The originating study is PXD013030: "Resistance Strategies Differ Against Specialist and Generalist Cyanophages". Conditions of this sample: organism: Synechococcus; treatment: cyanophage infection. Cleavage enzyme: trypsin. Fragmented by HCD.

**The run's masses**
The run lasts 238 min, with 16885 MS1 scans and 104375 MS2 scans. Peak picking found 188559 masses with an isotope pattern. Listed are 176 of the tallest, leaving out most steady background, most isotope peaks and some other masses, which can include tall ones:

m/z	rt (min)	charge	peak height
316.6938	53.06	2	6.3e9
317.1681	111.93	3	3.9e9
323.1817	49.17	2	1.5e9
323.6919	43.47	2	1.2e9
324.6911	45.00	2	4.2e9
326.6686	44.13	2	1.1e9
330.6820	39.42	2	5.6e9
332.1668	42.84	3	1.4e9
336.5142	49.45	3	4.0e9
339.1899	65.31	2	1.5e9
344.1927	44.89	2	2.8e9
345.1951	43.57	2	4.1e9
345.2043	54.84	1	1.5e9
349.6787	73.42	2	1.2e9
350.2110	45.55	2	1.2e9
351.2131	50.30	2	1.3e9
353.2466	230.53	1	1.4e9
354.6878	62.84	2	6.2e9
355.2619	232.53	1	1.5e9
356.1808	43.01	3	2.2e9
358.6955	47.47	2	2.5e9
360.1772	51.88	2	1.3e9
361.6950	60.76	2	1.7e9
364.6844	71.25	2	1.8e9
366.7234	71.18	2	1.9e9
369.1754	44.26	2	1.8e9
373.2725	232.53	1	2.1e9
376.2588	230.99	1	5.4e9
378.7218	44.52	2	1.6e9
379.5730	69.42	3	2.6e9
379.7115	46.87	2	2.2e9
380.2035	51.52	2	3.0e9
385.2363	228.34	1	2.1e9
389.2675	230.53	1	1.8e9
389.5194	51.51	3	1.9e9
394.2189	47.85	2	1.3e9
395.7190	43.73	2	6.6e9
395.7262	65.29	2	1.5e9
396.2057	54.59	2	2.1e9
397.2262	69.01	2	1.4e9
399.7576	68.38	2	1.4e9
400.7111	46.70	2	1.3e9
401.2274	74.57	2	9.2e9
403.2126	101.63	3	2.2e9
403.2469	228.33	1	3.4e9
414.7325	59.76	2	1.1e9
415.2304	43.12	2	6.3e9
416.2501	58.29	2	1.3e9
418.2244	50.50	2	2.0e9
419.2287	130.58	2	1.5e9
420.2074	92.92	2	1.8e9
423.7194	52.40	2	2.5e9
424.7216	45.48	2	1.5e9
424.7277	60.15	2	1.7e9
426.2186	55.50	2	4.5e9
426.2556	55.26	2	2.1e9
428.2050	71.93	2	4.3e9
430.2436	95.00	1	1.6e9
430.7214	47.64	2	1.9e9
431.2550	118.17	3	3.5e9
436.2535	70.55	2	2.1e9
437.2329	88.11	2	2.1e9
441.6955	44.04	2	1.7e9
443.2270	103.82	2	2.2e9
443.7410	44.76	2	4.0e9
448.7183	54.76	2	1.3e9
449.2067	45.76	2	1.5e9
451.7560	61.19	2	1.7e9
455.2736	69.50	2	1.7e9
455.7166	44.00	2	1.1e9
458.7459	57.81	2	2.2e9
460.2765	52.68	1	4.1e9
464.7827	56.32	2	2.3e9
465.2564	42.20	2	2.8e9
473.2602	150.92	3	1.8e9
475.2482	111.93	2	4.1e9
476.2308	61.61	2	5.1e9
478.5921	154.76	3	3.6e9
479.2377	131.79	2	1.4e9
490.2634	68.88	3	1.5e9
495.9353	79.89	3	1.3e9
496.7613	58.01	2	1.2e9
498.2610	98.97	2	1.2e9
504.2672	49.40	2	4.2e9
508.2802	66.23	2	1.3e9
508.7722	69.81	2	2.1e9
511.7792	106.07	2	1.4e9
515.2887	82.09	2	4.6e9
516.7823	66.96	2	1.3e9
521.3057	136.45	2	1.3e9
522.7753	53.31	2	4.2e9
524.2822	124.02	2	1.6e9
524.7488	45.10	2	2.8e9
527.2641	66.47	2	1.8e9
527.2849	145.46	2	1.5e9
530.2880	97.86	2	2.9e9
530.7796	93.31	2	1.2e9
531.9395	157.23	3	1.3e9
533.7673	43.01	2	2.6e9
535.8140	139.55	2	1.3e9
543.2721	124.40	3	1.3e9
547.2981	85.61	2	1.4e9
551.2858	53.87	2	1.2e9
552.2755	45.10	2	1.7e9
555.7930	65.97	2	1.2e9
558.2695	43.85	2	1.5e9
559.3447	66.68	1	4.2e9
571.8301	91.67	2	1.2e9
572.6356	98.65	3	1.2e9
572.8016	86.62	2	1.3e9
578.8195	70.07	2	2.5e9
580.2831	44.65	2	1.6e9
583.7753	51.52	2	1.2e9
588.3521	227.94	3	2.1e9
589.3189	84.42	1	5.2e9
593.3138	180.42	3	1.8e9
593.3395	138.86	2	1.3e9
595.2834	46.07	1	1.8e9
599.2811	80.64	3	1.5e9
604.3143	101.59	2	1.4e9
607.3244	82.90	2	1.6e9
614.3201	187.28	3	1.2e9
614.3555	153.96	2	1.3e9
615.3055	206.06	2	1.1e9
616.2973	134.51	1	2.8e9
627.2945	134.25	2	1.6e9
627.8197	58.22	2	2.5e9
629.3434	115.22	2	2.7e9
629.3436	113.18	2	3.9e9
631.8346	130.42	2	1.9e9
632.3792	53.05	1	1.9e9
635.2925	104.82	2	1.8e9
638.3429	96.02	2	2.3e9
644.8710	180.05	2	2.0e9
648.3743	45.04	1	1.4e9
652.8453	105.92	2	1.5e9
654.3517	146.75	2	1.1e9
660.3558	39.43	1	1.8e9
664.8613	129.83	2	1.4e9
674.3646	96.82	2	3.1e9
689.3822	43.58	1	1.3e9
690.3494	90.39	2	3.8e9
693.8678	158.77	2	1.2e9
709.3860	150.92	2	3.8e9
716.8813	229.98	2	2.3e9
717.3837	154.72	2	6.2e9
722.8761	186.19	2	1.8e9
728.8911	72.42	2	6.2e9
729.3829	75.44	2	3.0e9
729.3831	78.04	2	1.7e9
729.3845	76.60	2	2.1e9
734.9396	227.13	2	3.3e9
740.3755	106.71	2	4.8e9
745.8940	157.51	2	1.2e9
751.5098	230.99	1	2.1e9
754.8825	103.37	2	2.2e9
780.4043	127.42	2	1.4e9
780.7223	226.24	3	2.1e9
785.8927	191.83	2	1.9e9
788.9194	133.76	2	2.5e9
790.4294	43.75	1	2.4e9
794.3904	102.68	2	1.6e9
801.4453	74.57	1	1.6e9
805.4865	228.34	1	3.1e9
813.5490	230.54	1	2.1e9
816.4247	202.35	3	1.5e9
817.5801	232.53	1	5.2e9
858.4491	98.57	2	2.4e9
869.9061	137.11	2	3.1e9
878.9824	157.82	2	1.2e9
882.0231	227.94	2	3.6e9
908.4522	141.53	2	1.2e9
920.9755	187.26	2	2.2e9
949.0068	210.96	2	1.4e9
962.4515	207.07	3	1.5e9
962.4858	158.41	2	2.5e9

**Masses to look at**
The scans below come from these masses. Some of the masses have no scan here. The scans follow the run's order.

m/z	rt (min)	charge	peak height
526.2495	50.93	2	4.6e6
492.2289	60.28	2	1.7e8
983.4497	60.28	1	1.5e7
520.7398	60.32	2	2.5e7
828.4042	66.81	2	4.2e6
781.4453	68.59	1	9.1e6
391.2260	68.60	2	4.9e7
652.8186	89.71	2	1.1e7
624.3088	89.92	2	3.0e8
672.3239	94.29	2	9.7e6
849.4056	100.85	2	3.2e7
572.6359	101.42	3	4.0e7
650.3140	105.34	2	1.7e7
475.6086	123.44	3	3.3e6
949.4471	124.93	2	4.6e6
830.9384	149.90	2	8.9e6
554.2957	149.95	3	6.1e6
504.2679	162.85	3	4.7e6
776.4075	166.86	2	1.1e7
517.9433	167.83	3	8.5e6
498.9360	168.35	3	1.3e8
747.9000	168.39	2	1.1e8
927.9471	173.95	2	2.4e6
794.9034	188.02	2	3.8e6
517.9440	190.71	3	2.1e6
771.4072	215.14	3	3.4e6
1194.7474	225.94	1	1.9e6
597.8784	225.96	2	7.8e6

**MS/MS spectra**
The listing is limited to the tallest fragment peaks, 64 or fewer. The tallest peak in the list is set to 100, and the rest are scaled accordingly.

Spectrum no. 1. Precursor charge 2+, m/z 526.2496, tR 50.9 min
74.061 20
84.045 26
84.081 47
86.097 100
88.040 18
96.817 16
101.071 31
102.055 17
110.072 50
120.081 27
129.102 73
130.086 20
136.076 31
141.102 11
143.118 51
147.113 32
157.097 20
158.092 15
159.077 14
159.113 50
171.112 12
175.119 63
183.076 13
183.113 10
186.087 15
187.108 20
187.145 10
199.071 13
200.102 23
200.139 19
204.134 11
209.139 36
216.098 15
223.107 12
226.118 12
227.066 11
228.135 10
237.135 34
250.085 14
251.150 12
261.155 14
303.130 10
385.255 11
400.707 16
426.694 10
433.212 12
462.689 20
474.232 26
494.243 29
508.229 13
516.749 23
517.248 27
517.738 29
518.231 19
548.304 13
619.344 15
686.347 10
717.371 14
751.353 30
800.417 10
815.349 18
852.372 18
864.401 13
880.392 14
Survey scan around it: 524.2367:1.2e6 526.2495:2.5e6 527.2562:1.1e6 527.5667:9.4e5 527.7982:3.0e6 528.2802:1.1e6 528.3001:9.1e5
Suggested sequence: (ac)-SDSTASSINK, probability 90%
Matched peaks:
147.113: y1+
261.155: y2+
548.304: y5+
619.344: y6+
129.102: y1-H2O+
130.086: y1-NH3+
227.066: b2-H2O+
102.055: a1+
517.248: precursor-H2O++
517.738: precursor-NH3++
74.061: T immonium
84.081: K-NH3 immonium
86.097: L/I immonium
88.040: D immonium

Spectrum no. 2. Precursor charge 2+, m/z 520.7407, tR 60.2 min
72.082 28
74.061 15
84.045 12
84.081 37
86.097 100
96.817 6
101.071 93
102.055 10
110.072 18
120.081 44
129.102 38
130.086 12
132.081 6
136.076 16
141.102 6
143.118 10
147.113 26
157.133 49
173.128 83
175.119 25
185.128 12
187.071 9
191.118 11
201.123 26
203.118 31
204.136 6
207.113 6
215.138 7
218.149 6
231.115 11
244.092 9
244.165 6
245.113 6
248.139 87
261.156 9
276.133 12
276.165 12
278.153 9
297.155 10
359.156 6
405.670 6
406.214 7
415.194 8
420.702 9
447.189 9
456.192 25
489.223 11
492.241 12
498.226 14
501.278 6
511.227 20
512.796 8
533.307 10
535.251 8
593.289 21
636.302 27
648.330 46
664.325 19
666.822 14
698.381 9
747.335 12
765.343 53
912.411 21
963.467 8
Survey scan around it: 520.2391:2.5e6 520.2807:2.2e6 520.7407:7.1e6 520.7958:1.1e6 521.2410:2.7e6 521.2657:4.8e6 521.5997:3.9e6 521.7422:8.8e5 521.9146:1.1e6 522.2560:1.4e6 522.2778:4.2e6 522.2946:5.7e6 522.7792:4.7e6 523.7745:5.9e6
Suggested sequence: (cam)-AFETEQMK, probability 80%
Matched peaks:
147.113: y1+
278.153: y2+
406.214: y3+
535.251: y4+
636.302: y5+
765.343: y6+
912.411: y7+
276.133: b2+
129.102: y1-H2O+
130.086: y1-NH3+
747.335: y6-H2O+
101.071: a1+
248.139: a2+
359.156: int(TEQ)
74.061: T immonium
84.045: E-H2O immonium
84.081: K-NH3 immonium
102.055: E immonium
120.081: F immonium

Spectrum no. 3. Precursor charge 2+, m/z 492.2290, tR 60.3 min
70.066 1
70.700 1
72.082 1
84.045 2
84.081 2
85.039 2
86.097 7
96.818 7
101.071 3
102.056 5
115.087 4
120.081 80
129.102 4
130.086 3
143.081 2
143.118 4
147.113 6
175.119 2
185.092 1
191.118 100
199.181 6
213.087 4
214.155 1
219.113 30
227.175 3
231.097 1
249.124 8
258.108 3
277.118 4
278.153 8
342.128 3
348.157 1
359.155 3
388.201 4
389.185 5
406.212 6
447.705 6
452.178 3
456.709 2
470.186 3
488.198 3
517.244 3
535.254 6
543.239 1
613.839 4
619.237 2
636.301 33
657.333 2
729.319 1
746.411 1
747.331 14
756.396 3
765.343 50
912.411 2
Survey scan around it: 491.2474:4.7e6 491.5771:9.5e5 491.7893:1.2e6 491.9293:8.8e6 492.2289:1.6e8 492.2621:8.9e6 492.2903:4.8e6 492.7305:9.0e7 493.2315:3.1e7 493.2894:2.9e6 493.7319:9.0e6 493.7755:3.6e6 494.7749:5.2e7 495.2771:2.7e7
Suggested sequence: AFETEQMK, probability 99%
Matched peaks:
147.113: y1+
278.153: y2+
406.212: y3+
535.254: y4+
636.301: y5+
765.343: y6+
912.411: y7+
456.709: y7++
219.113: b2+
348.157: b3+
129.102: y1-H2O+
130.086: y1-NH3+
388.201: y3-H2O+
389.185: y3-NH3+
517.244: y4-H2O+
747.331: y6-H2O+
447.705: y7-H2O++
191.118: a2+
213.087: int(ET-H2O)
231.097: int(ET)
249.124: int(FE-CO)
258.108: int(EQ)
277.118: int(FE)
359.155: int(TEQ)
488.198: int(ETEQ)
84.045: E-H2O immonium
84.081: K-NH3 immonium
101.071: Q immonium
102.056: E immonium
120.081: F immonium

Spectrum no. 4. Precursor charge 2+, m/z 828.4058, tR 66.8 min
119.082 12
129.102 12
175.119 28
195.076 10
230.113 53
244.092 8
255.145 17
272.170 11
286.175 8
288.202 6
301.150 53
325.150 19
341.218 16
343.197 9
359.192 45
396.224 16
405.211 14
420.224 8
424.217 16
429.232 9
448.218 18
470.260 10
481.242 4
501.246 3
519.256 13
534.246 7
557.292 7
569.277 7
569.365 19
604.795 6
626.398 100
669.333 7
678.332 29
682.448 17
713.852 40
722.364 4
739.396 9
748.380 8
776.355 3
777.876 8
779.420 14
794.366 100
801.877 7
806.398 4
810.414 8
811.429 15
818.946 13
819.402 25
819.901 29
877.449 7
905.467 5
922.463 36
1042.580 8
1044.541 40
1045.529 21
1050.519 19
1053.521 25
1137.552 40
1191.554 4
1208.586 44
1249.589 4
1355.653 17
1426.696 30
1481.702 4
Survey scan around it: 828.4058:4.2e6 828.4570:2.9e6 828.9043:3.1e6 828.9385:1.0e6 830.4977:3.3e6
Suggested sequence: TQAFASQKPYETER, probability 99%
Matched peaks:
175.119: y1+
405.211: y3+
534.246: y4+
794.366: y6+
922.463: y7+
1050.519: y8+
1137.552: y9+
569.277: y9++
1208.586: y10+
604.795: y10++
1355.653: y11+
678.332: y11++
1426.696: y12+
713.852: y12++
777.876: y13++
230.113: b2+
301.150: b3+
448.218: b4+
519.256: b5+
1481.702: b13+
776.355: y6-H2O+
1191.554: y10-NH3+
669.333: y11-H2O++
501.246: b5-H2O+
420.224: a4+
819.402: precursor-H2O++
819.901: precursor-H2O++ iso1

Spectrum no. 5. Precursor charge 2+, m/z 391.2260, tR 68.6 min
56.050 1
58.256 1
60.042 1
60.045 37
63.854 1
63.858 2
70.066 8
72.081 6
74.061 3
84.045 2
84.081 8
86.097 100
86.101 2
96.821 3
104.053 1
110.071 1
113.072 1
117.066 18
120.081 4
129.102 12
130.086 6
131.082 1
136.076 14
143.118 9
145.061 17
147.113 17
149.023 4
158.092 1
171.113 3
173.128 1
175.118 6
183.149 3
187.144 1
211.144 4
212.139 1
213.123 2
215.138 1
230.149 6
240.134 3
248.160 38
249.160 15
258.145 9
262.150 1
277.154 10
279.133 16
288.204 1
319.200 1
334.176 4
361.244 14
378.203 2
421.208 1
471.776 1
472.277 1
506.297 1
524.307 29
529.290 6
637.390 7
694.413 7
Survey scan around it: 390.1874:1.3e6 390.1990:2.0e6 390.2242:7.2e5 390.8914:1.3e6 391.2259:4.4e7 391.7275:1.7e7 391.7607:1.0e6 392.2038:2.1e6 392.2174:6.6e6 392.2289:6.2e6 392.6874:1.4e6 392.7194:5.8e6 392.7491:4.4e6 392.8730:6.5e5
Suggested sequence: SGLYITK, probability 99%
Matched peaks:
147.113: y1+
248.160: y2+
361.244: y3+
524.307: y4+
637.390: y5+
319.200: y5++
694.413: y6+
145.061: b2+
258.145: b3+
421.208: b4+
129.102: y1-H2O+
130.086: y1-NH3+
506.297: y4-H2O+
240.134: b3-H2O+
60.045: a1+
117.066: a2+
230.149: a3+
143.118: int(GL-CO)
171.113: int(GL)
187.144: int(IT-CO)
215.138: int(IT)
249.160: int(LY-CO)
277.154: int(LY)
334.176: int(GLY)
378.203: int(YIT)
74.061: T immonium
84.081: K-NH3 immonium
86.097: L/I immonium
136.076: Y immonium

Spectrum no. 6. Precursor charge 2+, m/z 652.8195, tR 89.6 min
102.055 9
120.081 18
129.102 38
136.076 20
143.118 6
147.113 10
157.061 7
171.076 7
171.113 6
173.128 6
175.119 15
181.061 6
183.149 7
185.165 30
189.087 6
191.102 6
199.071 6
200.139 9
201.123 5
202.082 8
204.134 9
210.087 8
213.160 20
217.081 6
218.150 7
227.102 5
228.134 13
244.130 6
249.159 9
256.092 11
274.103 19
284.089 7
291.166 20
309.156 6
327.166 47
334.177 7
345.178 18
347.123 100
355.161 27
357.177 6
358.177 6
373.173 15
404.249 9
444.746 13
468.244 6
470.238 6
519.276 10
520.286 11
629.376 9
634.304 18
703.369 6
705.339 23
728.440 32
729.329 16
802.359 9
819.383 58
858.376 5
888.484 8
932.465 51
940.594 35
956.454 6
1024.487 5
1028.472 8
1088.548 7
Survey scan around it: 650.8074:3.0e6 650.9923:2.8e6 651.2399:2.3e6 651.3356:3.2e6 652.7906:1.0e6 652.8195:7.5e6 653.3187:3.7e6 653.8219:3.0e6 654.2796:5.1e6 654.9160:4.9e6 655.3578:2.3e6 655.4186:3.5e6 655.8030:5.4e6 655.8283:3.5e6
Suggested sequence: unassigned

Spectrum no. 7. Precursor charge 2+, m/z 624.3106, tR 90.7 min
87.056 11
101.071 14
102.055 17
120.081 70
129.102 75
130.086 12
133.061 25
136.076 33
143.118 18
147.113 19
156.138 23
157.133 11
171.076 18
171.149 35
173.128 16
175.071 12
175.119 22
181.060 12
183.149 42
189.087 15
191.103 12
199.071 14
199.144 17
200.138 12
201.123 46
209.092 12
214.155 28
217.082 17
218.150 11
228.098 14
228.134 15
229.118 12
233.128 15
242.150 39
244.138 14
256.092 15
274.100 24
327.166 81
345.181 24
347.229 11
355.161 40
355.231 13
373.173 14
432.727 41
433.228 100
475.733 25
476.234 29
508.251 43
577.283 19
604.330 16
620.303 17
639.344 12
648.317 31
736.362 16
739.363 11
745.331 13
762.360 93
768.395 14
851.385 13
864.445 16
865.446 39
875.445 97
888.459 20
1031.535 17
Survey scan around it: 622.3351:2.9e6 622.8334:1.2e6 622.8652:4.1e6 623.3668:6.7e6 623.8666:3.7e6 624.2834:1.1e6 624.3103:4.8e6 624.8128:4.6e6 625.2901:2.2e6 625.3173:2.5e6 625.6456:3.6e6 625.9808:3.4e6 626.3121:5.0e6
Suggested sequence: ESGVINADDLSK, probability 99%
Matched peaks:
147.113: y1+
347.229: y3+
577.283: y5+
648.317: y6+
762.360: y7+
875.445: y8+
1031.535: y10+
217.082: b2+
274.100: b3+
373.173: b4+
129.102: y1-H2O+
130.086: y1-NH3+
745.331: y7-NH3+
199.071: b2-H2O+
256.092: b3-H2O+
355.161: b4-H2O+
102.055: a1+
189.087: a2+
87.056: N immonium

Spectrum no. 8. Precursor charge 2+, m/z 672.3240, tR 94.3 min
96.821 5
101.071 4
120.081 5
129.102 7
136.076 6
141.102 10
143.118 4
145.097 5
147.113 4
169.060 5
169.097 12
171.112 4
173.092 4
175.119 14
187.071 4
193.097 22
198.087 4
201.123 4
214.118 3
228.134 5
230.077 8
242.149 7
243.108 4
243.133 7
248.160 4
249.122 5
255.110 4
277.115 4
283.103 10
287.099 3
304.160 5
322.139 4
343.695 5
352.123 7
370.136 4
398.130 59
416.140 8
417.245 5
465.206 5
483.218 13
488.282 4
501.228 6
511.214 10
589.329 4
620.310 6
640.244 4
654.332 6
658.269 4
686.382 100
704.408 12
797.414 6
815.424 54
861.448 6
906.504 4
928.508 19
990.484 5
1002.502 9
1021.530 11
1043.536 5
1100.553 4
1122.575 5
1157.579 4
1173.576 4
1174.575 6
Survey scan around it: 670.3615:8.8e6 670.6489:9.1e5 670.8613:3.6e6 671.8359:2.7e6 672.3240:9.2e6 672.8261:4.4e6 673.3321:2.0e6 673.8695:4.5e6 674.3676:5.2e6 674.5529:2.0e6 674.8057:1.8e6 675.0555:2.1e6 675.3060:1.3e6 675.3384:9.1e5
Suggested sequence: EGGGDIEPTALER, probability 99%
Matched peaks:
175.119: y1+
304.160: y2+
417.245: y3+
488.282: y4+
589.329: y5+
686.382: y6+
343.695: y6++
815.424: y7+
928.508: y8+
1043.536: y9+
1100.553: y10+
1157.579: y11+
187.071: b2+
416.140: b5+
658.269: b7+
797.414: y7-H2O+
169.060: b2-H2O+
283.103: b4-H2O+
398.130: b5-H2O+
511.214: b6-H2O+
145.097: int(TA-CO)
173.092: int(TA)
230.077: int(GGD)
243.133: int(IE)
287.099: int(GGGD)

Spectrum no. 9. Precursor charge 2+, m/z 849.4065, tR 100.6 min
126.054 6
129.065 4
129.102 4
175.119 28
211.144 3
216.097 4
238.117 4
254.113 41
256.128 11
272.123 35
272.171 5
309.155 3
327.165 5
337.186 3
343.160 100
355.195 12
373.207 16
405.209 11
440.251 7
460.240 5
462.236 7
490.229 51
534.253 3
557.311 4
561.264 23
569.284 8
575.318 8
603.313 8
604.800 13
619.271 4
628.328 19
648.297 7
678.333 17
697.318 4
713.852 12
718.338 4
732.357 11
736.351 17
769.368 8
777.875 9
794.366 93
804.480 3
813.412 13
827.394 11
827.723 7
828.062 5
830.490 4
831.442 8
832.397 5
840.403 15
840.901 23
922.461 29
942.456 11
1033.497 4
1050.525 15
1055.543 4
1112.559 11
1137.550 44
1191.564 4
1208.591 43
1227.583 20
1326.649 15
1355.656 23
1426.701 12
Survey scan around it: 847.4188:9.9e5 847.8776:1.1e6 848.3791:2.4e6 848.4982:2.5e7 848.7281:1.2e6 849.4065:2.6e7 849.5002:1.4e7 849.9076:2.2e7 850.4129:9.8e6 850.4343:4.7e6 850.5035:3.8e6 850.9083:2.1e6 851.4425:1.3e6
Against scan 4, this peptide measures about 42.00 Da heavier. The peaks in common include scan 4's y9++, y10+, y10++, y11+, y11++, y12+, y12++ and y13++. Moved by the same mass: that scan's b3+ to 343.160, b4+ to 490.229, b5+ to 561.264.
Suggested sequence: (ac)-TQAFASQKPYETER, probability 99%
Matched peaks:
175.119: y1+
405.209: y3+
534.253: y4+
697.318: y5+
794.366: y6+
922.461: y7+
1050.525: y8+
1137.550: y9+
569.284: y9++
1208.591: y10+
604.800: y10++
1355.656: y11+
678.333: y11++
1426.701: y12+
713.852: y12++
777.875: y13++
272.123: b2+
343.160: b3+
490.229: b4+
561.264: b5+
648.297: b6+
1033.497: y8-NH3+
1191.564: y10-NH3+
769.368: y13-NH3++
254.113: b2-H2O+
462.236: a4+
840.403: precursor-H2O++
840.901: precursor-NH3++
216.097: int(SQ)
Probable second peptide in the scan: ATTVVDGLEGQPASPEK (2+), giving b4+ 373.207, y4+ 460.240, y6+ 628.328, y8+ 813.412, y9+ 942.456, y11+ 1112.559, y12+ 1227.583, b14+ 1326.649

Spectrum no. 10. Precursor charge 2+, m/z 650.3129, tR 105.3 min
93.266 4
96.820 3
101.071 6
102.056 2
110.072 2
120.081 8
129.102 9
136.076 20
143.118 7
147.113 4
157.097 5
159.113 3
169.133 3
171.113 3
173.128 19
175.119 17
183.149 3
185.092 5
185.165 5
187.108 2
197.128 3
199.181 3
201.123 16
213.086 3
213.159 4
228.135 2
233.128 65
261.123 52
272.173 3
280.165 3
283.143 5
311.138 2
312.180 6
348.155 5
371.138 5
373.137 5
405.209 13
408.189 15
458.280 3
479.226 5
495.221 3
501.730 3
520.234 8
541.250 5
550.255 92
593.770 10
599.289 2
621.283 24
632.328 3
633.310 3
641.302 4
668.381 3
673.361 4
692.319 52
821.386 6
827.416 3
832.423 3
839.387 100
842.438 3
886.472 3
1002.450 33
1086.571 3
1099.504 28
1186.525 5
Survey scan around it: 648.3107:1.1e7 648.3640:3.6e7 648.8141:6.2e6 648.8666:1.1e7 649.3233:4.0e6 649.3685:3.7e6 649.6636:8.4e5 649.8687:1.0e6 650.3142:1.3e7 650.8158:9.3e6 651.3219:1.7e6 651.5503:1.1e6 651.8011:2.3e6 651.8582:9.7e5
Suggested sequence: ISPYFATDTER, probability 99%
Matched peaks:
175.119: y1+
405.209: y3+
520.234: y4+
621.283: y5+
692.319: y6+
839.387: y7+
1002.450: y8+
501.730: y8++
1099.504: y9+
550.255: y9++
1186.525: y10+
593.770: y10++
201.123: b2+
541.250: y9-H2O++
280.165: b3-H2O+
173.128: a2+
641.302: precursor-H2O++
157.097: int(SP-CO)
185.092: int(SP)
233.128: int(PY-CO)
261.123: int(PY)
283.143: int(YF-CO)
311.138: int(YF)
348.155: int(SPY)
408.189: int(PYF)
479.226: int(PYFA)
495.221: int(SPYF)
102.056: E immonium
120.081: F immonium
136.076: Y immonium

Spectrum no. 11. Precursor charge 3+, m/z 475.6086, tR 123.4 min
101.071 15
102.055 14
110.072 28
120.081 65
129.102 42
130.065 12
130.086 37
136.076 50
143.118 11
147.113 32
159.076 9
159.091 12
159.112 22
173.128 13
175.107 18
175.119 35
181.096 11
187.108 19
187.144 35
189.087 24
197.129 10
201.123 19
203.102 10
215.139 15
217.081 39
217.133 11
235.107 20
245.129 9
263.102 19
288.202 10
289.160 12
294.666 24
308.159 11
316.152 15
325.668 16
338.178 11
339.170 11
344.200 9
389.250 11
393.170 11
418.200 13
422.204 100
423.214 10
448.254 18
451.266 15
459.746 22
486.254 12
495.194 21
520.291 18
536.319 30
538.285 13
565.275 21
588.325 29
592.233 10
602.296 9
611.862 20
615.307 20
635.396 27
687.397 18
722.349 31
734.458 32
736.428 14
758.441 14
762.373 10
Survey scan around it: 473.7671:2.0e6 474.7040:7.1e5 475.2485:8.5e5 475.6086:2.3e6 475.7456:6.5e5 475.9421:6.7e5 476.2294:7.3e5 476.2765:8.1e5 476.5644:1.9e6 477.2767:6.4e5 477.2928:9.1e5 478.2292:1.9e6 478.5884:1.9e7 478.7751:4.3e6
Suggested sequence: TTLTLHAIAEVQK, probability 90%
Matched peaks:
147.113: y1+
687.397: y6+
344.200: y6++
758.441: y7+
448.254: y8++
611.862: y11++
203.102: b2+
129.102: y1-H2O+
130.086: y1-NH3+
486.254: y4-NH3+
175.107: a2+
101.071: Q immonium
102.055: E immonium
110.072: H immonium

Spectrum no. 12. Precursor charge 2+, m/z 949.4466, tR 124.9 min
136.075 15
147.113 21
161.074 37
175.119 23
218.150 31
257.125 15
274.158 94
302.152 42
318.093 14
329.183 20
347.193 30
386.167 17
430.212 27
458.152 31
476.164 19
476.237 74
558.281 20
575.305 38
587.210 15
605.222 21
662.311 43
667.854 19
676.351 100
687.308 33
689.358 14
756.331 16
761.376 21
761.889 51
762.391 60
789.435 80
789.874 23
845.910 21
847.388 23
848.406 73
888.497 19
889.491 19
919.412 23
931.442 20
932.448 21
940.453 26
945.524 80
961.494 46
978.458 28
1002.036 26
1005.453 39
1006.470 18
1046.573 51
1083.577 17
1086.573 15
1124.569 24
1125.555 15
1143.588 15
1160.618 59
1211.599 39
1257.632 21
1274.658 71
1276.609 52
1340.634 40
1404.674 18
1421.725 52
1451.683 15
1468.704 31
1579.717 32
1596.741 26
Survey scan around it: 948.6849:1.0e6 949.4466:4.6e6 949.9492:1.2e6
Suggested sequence: (cam)-MIQQESYLSVADNSGAK, probability 50%; else M(cam)IQQESYLSVADNSGAK, probability 15%
Positional isomers that this scan does not fully resolve.
Matched peaks (top candidate):
147.113: y1+
218.150: y2+
476.237: y5+
662.311: y7+
761.376: y8+
848.406: y9+
961.494: y10+
1124.569: y11+
1211.599: y12+
1340.634: y13+
1468.704: y14+
1596.741: y15+
302.152: b2+
430.212: b3+
558.281: b4+
687.308: b5+
1451.683: y14-NH3+
1579.717: y15-NH3+
789.874: y15-H2O++
756.331: b6-H2O+
919.412: b7-H2O+
1404.674: b12-H2O+
161.074: a1+
274.158: a2+
940.453: precursor-H2O++
257.125: int(QQ)
386.167: int(QQE)
136.075: Y immonium

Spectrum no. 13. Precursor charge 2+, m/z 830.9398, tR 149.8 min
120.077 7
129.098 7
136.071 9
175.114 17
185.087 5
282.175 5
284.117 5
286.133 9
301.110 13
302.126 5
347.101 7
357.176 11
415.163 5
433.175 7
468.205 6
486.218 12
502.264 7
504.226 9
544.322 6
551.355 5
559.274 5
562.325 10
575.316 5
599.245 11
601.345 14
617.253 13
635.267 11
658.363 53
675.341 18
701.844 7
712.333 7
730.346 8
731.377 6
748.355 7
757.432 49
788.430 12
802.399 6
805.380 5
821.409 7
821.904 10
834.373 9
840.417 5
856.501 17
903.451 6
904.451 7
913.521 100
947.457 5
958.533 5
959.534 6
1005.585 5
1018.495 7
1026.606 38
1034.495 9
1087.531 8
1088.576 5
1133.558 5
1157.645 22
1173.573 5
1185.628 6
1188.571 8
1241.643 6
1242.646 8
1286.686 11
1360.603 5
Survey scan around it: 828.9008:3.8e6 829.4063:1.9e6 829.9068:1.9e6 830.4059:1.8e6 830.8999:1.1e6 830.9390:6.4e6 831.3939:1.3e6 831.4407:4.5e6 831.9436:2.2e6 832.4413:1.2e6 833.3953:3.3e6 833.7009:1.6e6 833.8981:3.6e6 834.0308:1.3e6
Suggested sequence: TTTAEMIGVVGGGQLAR, probability 99%
Matched peaks:
544.322: y5+
601.345: y6+
658.363: y7+
757.432: y8+
856.501: y9+
913.521: y10+
1026.606: y11+
1157.645: y12+
1286.686: y13+
504.226: b5+
635.267: b6+
748.355: b7+
805.380: b8+
904.451: b9+
357.176: b4-H2O+
486.218: b5-H2O+
617.253: b6-H2O+
730.346: b7-H2O+
433.175: int(TAEM)

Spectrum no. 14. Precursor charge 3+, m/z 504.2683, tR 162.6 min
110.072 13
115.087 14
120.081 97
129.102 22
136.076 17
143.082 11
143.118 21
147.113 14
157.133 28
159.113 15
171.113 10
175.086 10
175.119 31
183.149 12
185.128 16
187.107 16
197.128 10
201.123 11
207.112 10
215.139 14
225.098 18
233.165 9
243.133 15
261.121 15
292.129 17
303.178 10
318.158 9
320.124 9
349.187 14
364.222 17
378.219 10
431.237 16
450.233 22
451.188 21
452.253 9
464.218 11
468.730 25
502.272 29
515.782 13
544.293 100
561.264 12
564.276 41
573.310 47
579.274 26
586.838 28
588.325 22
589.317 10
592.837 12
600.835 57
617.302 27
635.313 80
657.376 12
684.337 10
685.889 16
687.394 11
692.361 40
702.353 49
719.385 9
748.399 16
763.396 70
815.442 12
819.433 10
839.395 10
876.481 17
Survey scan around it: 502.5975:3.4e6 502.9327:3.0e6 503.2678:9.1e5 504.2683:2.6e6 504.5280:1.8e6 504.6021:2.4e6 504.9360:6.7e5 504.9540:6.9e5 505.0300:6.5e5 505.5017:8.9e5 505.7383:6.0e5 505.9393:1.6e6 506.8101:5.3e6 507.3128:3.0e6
Suggested sequence: HSPELAIALETW(ox)K, probability 90%
Matched peaks:
147.113: y1+
349.187: y2+
450.233: y3+
579.274: y4+
692.361: y5+
763.396: y6+
876.481: y7+
225.098: b2+
451.188: b4+
564.276: b5+
635.313: b6+
318.158: b6++
748.399: b7+
819.433: b8+
129.102: y1-H2O+
561.264: y4-H2O+
617.302: b6-H2O+
110.072: H immonium

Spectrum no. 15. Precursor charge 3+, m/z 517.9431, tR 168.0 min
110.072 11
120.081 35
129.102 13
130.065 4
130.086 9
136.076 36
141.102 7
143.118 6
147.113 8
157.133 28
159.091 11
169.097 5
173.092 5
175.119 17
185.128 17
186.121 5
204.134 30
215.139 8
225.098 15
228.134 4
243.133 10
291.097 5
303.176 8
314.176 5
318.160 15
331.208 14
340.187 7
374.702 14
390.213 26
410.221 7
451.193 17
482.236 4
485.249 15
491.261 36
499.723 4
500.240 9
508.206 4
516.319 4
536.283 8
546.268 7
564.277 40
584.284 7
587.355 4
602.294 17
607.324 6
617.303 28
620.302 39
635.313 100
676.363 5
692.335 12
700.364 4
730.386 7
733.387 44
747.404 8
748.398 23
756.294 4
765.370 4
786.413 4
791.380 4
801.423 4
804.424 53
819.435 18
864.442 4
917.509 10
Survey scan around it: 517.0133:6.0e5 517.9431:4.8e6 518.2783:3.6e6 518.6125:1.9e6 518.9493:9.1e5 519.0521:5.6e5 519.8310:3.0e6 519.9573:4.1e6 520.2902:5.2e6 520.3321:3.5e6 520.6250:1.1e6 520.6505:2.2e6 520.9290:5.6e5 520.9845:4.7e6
Suggested sequence: unknown

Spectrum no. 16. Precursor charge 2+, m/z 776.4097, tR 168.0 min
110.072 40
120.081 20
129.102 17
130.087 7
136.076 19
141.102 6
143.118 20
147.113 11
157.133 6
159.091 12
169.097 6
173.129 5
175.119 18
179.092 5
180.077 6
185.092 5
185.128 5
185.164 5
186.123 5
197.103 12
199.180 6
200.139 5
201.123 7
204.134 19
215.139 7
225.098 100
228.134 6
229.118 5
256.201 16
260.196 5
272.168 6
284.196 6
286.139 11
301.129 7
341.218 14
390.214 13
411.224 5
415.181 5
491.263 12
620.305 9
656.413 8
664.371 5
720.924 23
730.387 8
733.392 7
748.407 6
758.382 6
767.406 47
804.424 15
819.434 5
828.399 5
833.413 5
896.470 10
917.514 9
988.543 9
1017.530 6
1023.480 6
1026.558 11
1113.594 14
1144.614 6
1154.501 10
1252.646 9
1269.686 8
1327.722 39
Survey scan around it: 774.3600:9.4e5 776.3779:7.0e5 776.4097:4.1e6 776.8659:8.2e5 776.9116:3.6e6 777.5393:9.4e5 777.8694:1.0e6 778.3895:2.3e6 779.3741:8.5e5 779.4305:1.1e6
Suggested sequence: unassigned

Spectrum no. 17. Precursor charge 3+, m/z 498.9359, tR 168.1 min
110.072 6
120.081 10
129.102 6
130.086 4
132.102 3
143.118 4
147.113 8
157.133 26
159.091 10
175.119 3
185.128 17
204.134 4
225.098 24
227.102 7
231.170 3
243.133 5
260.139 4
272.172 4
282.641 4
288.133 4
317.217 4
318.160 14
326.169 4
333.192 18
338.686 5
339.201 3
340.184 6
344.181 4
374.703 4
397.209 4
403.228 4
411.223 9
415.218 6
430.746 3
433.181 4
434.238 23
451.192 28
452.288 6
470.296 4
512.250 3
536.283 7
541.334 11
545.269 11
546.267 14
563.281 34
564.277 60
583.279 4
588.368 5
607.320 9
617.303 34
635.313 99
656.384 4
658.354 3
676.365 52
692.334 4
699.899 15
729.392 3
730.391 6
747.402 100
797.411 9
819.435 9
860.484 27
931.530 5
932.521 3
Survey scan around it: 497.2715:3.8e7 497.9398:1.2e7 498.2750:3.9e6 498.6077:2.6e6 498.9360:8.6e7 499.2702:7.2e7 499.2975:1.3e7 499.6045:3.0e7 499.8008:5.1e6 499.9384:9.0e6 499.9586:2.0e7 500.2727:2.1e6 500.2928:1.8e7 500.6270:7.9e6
Compared with scan 14, this peptide measures about 16.00 Da lighter. Recurring here: scan 14's b2+, b4+, b5+, b6+, b6++, b8+ and y1+. Shifted by that mass: scan 14's y2+ to 333.192, y3+ to 434.238, y4+ to 563.281, y5+ to 676.365, y6+ to 747.402.
Suggested sequence: HSPELAIALETWK, probability 99%
Matched peaks:
147.113: y1+
333.192: y2+
434.238: y3+
563.281: y4+
676.365: y5+
338.686: y5++
747.402: y6+
860.484: y7+
430.746: y7++
931.530: y8+
225.098: b2+
451.192: b4+
564.277: b5+
282.641: b5++
635.313: b6+
318.160: b6++
374.703: b7++
819.435: b8+
932.521: b9+
129.102: y1-H2O+
130.086: y1-NH3+
545.269: y4-H2O+
658.354: y5-H2O+
729.392: y6-H2O+
433.181: b4-H2O+
546.267: b5-H2O+
617.303: b6-H2O+
730.391: b7-H2O+
536.283: a5+
607.320: a6+
157.133: int(LA-CO)
185.128: int(LA)
227.102: int(PE)
243.133: int(EL)
260.139: int(TW-CO)
288.133: int(TW)
326.169: int(LET-H2O)
340.184: int(PEL)
344.181: int(LET)
411.223: int(PELA)
415.218: int(ALET)
110.072: H immonium
159.091: W immonium

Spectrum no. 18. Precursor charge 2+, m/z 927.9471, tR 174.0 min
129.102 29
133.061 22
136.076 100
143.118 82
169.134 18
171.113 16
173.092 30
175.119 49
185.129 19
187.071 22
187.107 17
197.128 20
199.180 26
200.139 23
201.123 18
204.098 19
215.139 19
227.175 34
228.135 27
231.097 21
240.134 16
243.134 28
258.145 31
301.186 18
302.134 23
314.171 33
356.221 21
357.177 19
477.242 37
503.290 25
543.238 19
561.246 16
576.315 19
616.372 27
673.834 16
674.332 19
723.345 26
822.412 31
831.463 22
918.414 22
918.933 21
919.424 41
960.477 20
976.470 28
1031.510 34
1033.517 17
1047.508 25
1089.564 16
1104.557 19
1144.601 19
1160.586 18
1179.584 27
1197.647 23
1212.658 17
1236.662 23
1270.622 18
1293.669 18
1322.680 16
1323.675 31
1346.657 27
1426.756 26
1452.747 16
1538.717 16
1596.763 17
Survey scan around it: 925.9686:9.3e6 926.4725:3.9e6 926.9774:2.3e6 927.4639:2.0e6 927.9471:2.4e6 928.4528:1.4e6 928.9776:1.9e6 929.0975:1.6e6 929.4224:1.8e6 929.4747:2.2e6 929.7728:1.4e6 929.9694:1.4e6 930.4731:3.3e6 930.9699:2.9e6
Suggested sequence: LLEFLSSDQAQGGYAAAN, probability 99%
Matched peaks:
133.061: y1+
204.098: y2+
227.175: b2+
356.221: b3+
503.290: b4+
616.372: b5+
1033.517: b9+
1104.557: b10+
1346.657: b13+
187.071: y2-NH3+
199.180: a2+
918.933: precursor-H2O++
919.424: precursor-NH3++
136.076: Y immonium

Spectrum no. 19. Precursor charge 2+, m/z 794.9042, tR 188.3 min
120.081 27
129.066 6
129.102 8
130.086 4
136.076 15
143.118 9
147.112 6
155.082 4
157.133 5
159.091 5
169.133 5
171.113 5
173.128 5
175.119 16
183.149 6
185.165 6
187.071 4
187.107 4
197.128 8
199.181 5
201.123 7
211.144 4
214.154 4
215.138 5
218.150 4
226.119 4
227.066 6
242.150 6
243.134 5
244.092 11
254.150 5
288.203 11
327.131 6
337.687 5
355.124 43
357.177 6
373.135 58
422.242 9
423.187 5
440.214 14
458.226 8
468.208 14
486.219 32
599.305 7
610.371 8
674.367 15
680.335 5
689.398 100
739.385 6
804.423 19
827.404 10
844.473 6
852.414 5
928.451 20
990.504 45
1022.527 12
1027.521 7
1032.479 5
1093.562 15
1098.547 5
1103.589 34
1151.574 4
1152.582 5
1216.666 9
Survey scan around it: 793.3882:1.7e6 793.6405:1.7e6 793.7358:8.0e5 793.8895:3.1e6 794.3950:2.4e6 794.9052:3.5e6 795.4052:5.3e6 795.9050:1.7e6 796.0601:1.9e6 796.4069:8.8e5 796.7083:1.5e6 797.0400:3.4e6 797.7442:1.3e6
Suggested sequence: EDQIIWDPGLGFAK, probability 99%
Matched peaks:
147.112: y1+
218.150: y2+
422.242: y4+
689.398: y7+
804.423: y8+
990.504: y9+
1103.589: y10+
1216.666: y11+
373.135: b3+
486.219: b4+
599.305: b5+
129.102: y1-H2O+
130.086: y1-NH3+
201.123: y2-NH3+
227.066: b2-H2O+
355.124: b3-H2O+
468.208: b4-H2O+
458.226: a4+
143.118: int(GL-CO)
155.082: int(PG)
171.113: int(GL)
214.154: int(QI-CO)
242.150: int(QI)
244.092: int(DQ)
357.177: int(DQI)
120.081: F immonium
159.091: W immonium

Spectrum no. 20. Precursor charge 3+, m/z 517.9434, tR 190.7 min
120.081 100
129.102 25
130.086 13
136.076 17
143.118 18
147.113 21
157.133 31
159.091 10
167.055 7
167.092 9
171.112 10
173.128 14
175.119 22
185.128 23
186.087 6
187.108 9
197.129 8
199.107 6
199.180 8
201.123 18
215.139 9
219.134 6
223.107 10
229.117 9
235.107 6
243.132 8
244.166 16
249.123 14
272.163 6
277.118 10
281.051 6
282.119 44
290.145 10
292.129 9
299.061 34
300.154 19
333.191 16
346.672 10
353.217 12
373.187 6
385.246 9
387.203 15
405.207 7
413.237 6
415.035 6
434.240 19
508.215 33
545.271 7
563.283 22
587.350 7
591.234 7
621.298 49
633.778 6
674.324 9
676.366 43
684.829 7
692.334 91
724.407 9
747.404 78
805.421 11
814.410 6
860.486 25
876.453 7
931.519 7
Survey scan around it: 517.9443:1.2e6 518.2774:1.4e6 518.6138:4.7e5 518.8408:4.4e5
Against scan 17, this peptide measures about 57.02 Da heavier. Recurring here: scan 17's y1+, y2+, y3+, y4+, y5+, y6+, y7+ and y8+. Moved by the same mass, divided by the ion's charge: that scan's b2+ to 282.119, b4+ to 508.215, b5+ to 621.298, b6+ to 692.334, b6++ to 346.672.
Suggested sequence: H(cam)SPELAIALETWK, probability 50%; else (cam)-HSPELAIALETWK, probability 20%
Positional isomers that this scan does not fully resolve.
Matched peaks (top candidate):
147.113: y1+
333.191: y2+
434.240: y3+
563.283: y4+
676.366: y5+
747.404: y6+
860.486: y7+
931.519: y8+
282.119: b2+
508.215: b4+
621.298: b5+
692.334: b6+
346.672: b6++
805.421: b7+
876.453: b8+
129.102: y1-H2O+
130.086: y1-NH3+
545.271: y4-H2O+
674.324: b6-H2O+
167.092: a1+
157.133: int(LA-CO)
185.128: int(LA)
215.139: int(EL-CO)
243.132: int(EL)
159.091: W immonium

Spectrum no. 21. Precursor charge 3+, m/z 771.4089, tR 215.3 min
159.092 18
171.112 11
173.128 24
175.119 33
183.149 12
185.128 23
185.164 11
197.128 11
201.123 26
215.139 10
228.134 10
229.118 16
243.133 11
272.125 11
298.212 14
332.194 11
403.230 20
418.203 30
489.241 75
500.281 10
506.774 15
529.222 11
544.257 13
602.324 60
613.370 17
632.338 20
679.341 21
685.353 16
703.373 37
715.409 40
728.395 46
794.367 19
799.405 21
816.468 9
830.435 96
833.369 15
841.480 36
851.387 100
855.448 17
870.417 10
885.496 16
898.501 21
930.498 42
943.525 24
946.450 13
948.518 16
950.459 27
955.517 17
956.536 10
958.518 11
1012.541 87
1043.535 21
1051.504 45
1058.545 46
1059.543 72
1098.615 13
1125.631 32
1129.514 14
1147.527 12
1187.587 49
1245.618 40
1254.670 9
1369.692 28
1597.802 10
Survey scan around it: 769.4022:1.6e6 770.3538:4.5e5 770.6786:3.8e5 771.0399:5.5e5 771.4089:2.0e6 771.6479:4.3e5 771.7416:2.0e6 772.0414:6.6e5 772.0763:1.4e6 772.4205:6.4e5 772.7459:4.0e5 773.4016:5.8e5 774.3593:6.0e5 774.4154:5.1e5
Suggested sequence: RTEILDLGGGLEDIDLIANER, probability 99%
Matched peaks:
175.119: y1+
418.203: y3+
489.241: y4+
602.324: y5+
715.409: y6+
830.435: y7+
943.525: y8+
1058.545: y9+
1187.587: y10+
500.281: b4+
613.370: b5+
728.395: b6+
841.480: b7+
898.501: b8+
955.517: b9+
1012.541: b10+
506.774: b10++
1125.631: b11+
1254.670: b12+
1369.692: b13+
685.353: b13++
1597.802: b15+
799.405: b15++
171.112: int(LG)
201.123: int(LD-CO)
215.139: int(EI-CO)
228.134: int(LGG)
229.118: int(LD)
243.133: int(EI)
Probable second peptide in the scan: ALLWENLATQLDR (2+), giving b2+ 185.128, b3+ 298.212, y3+ 403.230, y5+ 632.338, y6+ 703.373, y8+ 930.498, y9+ 1059.543, y10+ 1245.618

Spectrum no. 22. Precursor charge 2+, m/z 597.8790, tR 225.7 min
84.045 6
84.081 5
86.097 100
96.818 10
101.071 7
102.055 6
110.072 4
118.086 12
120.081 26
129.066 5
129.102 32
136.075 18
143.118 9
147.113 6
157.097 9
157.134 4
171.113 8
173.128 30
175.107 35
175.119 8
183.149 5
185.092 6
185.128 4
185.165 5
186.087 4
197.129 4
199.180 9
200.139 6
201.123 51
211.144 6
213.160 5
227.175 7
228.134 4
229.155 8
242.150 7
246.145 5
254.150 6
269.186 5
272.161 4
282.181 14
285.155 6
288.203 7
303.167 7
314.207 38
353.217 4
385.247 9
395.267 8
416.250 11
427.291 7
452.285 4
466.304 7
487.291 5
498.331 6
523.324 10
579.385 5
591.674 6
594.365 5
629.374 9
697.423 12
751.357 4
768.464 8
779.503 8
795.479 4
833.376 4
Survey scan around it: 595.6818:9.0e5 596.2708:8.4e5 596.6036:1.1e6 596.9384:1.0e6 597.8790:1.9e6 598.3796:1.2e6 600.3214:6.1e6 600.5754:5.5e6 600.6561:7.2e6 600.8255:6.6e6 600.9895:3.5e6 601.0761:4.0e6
Suggested sequence: SLLIAPLALGAGV, probability 99%
Matched peaks:
118.086: y1+
175.107: y2+
246.145: y3+
303.167: y4+
416.250: y5+
487.291: y6+
697.423: y8+
768.464: y9+
201.123: b2+
314.207: b3+
427.291: b4+
498.331: b5+
779.503: b8+
157.097: y2-H2O+
228.134: y3-H2O+
285.155: y4-H2O+
173.128: a2+
101.071: int(GA-CO)
129.066: int(GA)
143.118: int(LG-CO)
157.134: int(IA-CO)
171.113: int(LG)
183.149: int(PL-CO)
185.128: int(IA)
186.087: int(GAG)
199.180: int(LL-CO)
211.144: int(PL)
227.175: int(LL)
242.150: int(ALG)
282.181: int(IAP)
353.217: int(APLA)
395.267: int(LIAP)
452.285: int(PLALG)
523.324: int(PLALGA)
86.097: L/I immonium

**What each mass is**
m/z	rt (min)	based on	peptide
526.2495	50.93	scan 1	(ac)-SDSTASSINK
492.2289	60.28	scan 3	AFETEQMK
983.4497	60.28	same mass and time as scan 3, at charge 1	AFETEQMK
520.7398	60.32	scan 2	(cam)-AFETEQMK (uncertain)
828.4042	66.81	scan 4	TQAFASQKPYETER
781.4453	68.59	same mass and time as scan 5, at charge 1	SGLYITK
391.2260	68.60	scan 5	SGLYITK
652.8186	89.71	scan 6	unknown
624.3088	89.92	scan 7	ESGVINADDLSK
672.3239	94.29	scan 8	EGGGDIEPTALER
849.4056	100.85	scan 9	(ac)-TQAFASQKPYETER
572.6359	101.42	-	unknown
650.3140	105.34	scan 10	ISPYFATDTER
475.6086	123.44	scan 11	TTLTLHAIAEVQK
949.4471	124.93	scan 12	(cam)-MIQQESYLSVADNSGAK (uncertain)
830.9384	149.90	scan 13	TTTAEMIGVVGGGQLAR
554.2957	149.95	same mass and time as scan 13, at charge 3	TTTAEMIGVVGGGQLAR
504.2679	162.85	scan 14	HSPELAIALETW(ox)K
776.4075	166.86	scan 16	unknown
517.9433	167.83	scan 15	unknown
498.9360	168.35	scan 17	HSPELAIALETWK
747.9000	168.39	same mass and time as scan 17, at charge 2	HSPELAIALETWK
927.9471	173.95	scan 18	LLEFLSSDQAQGGYAAAN
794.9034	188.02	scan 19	EDQIIWDPGLGFAK
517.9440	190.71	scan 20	H(cam)SPELAIALETWK (uncertain)
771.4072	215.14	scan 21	RTEILDLGGGLEDIDLIANER
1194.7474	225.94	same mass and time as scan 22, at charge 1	SLLIAPLALGAGV
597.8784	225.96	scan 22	SLLIAPLALGAGV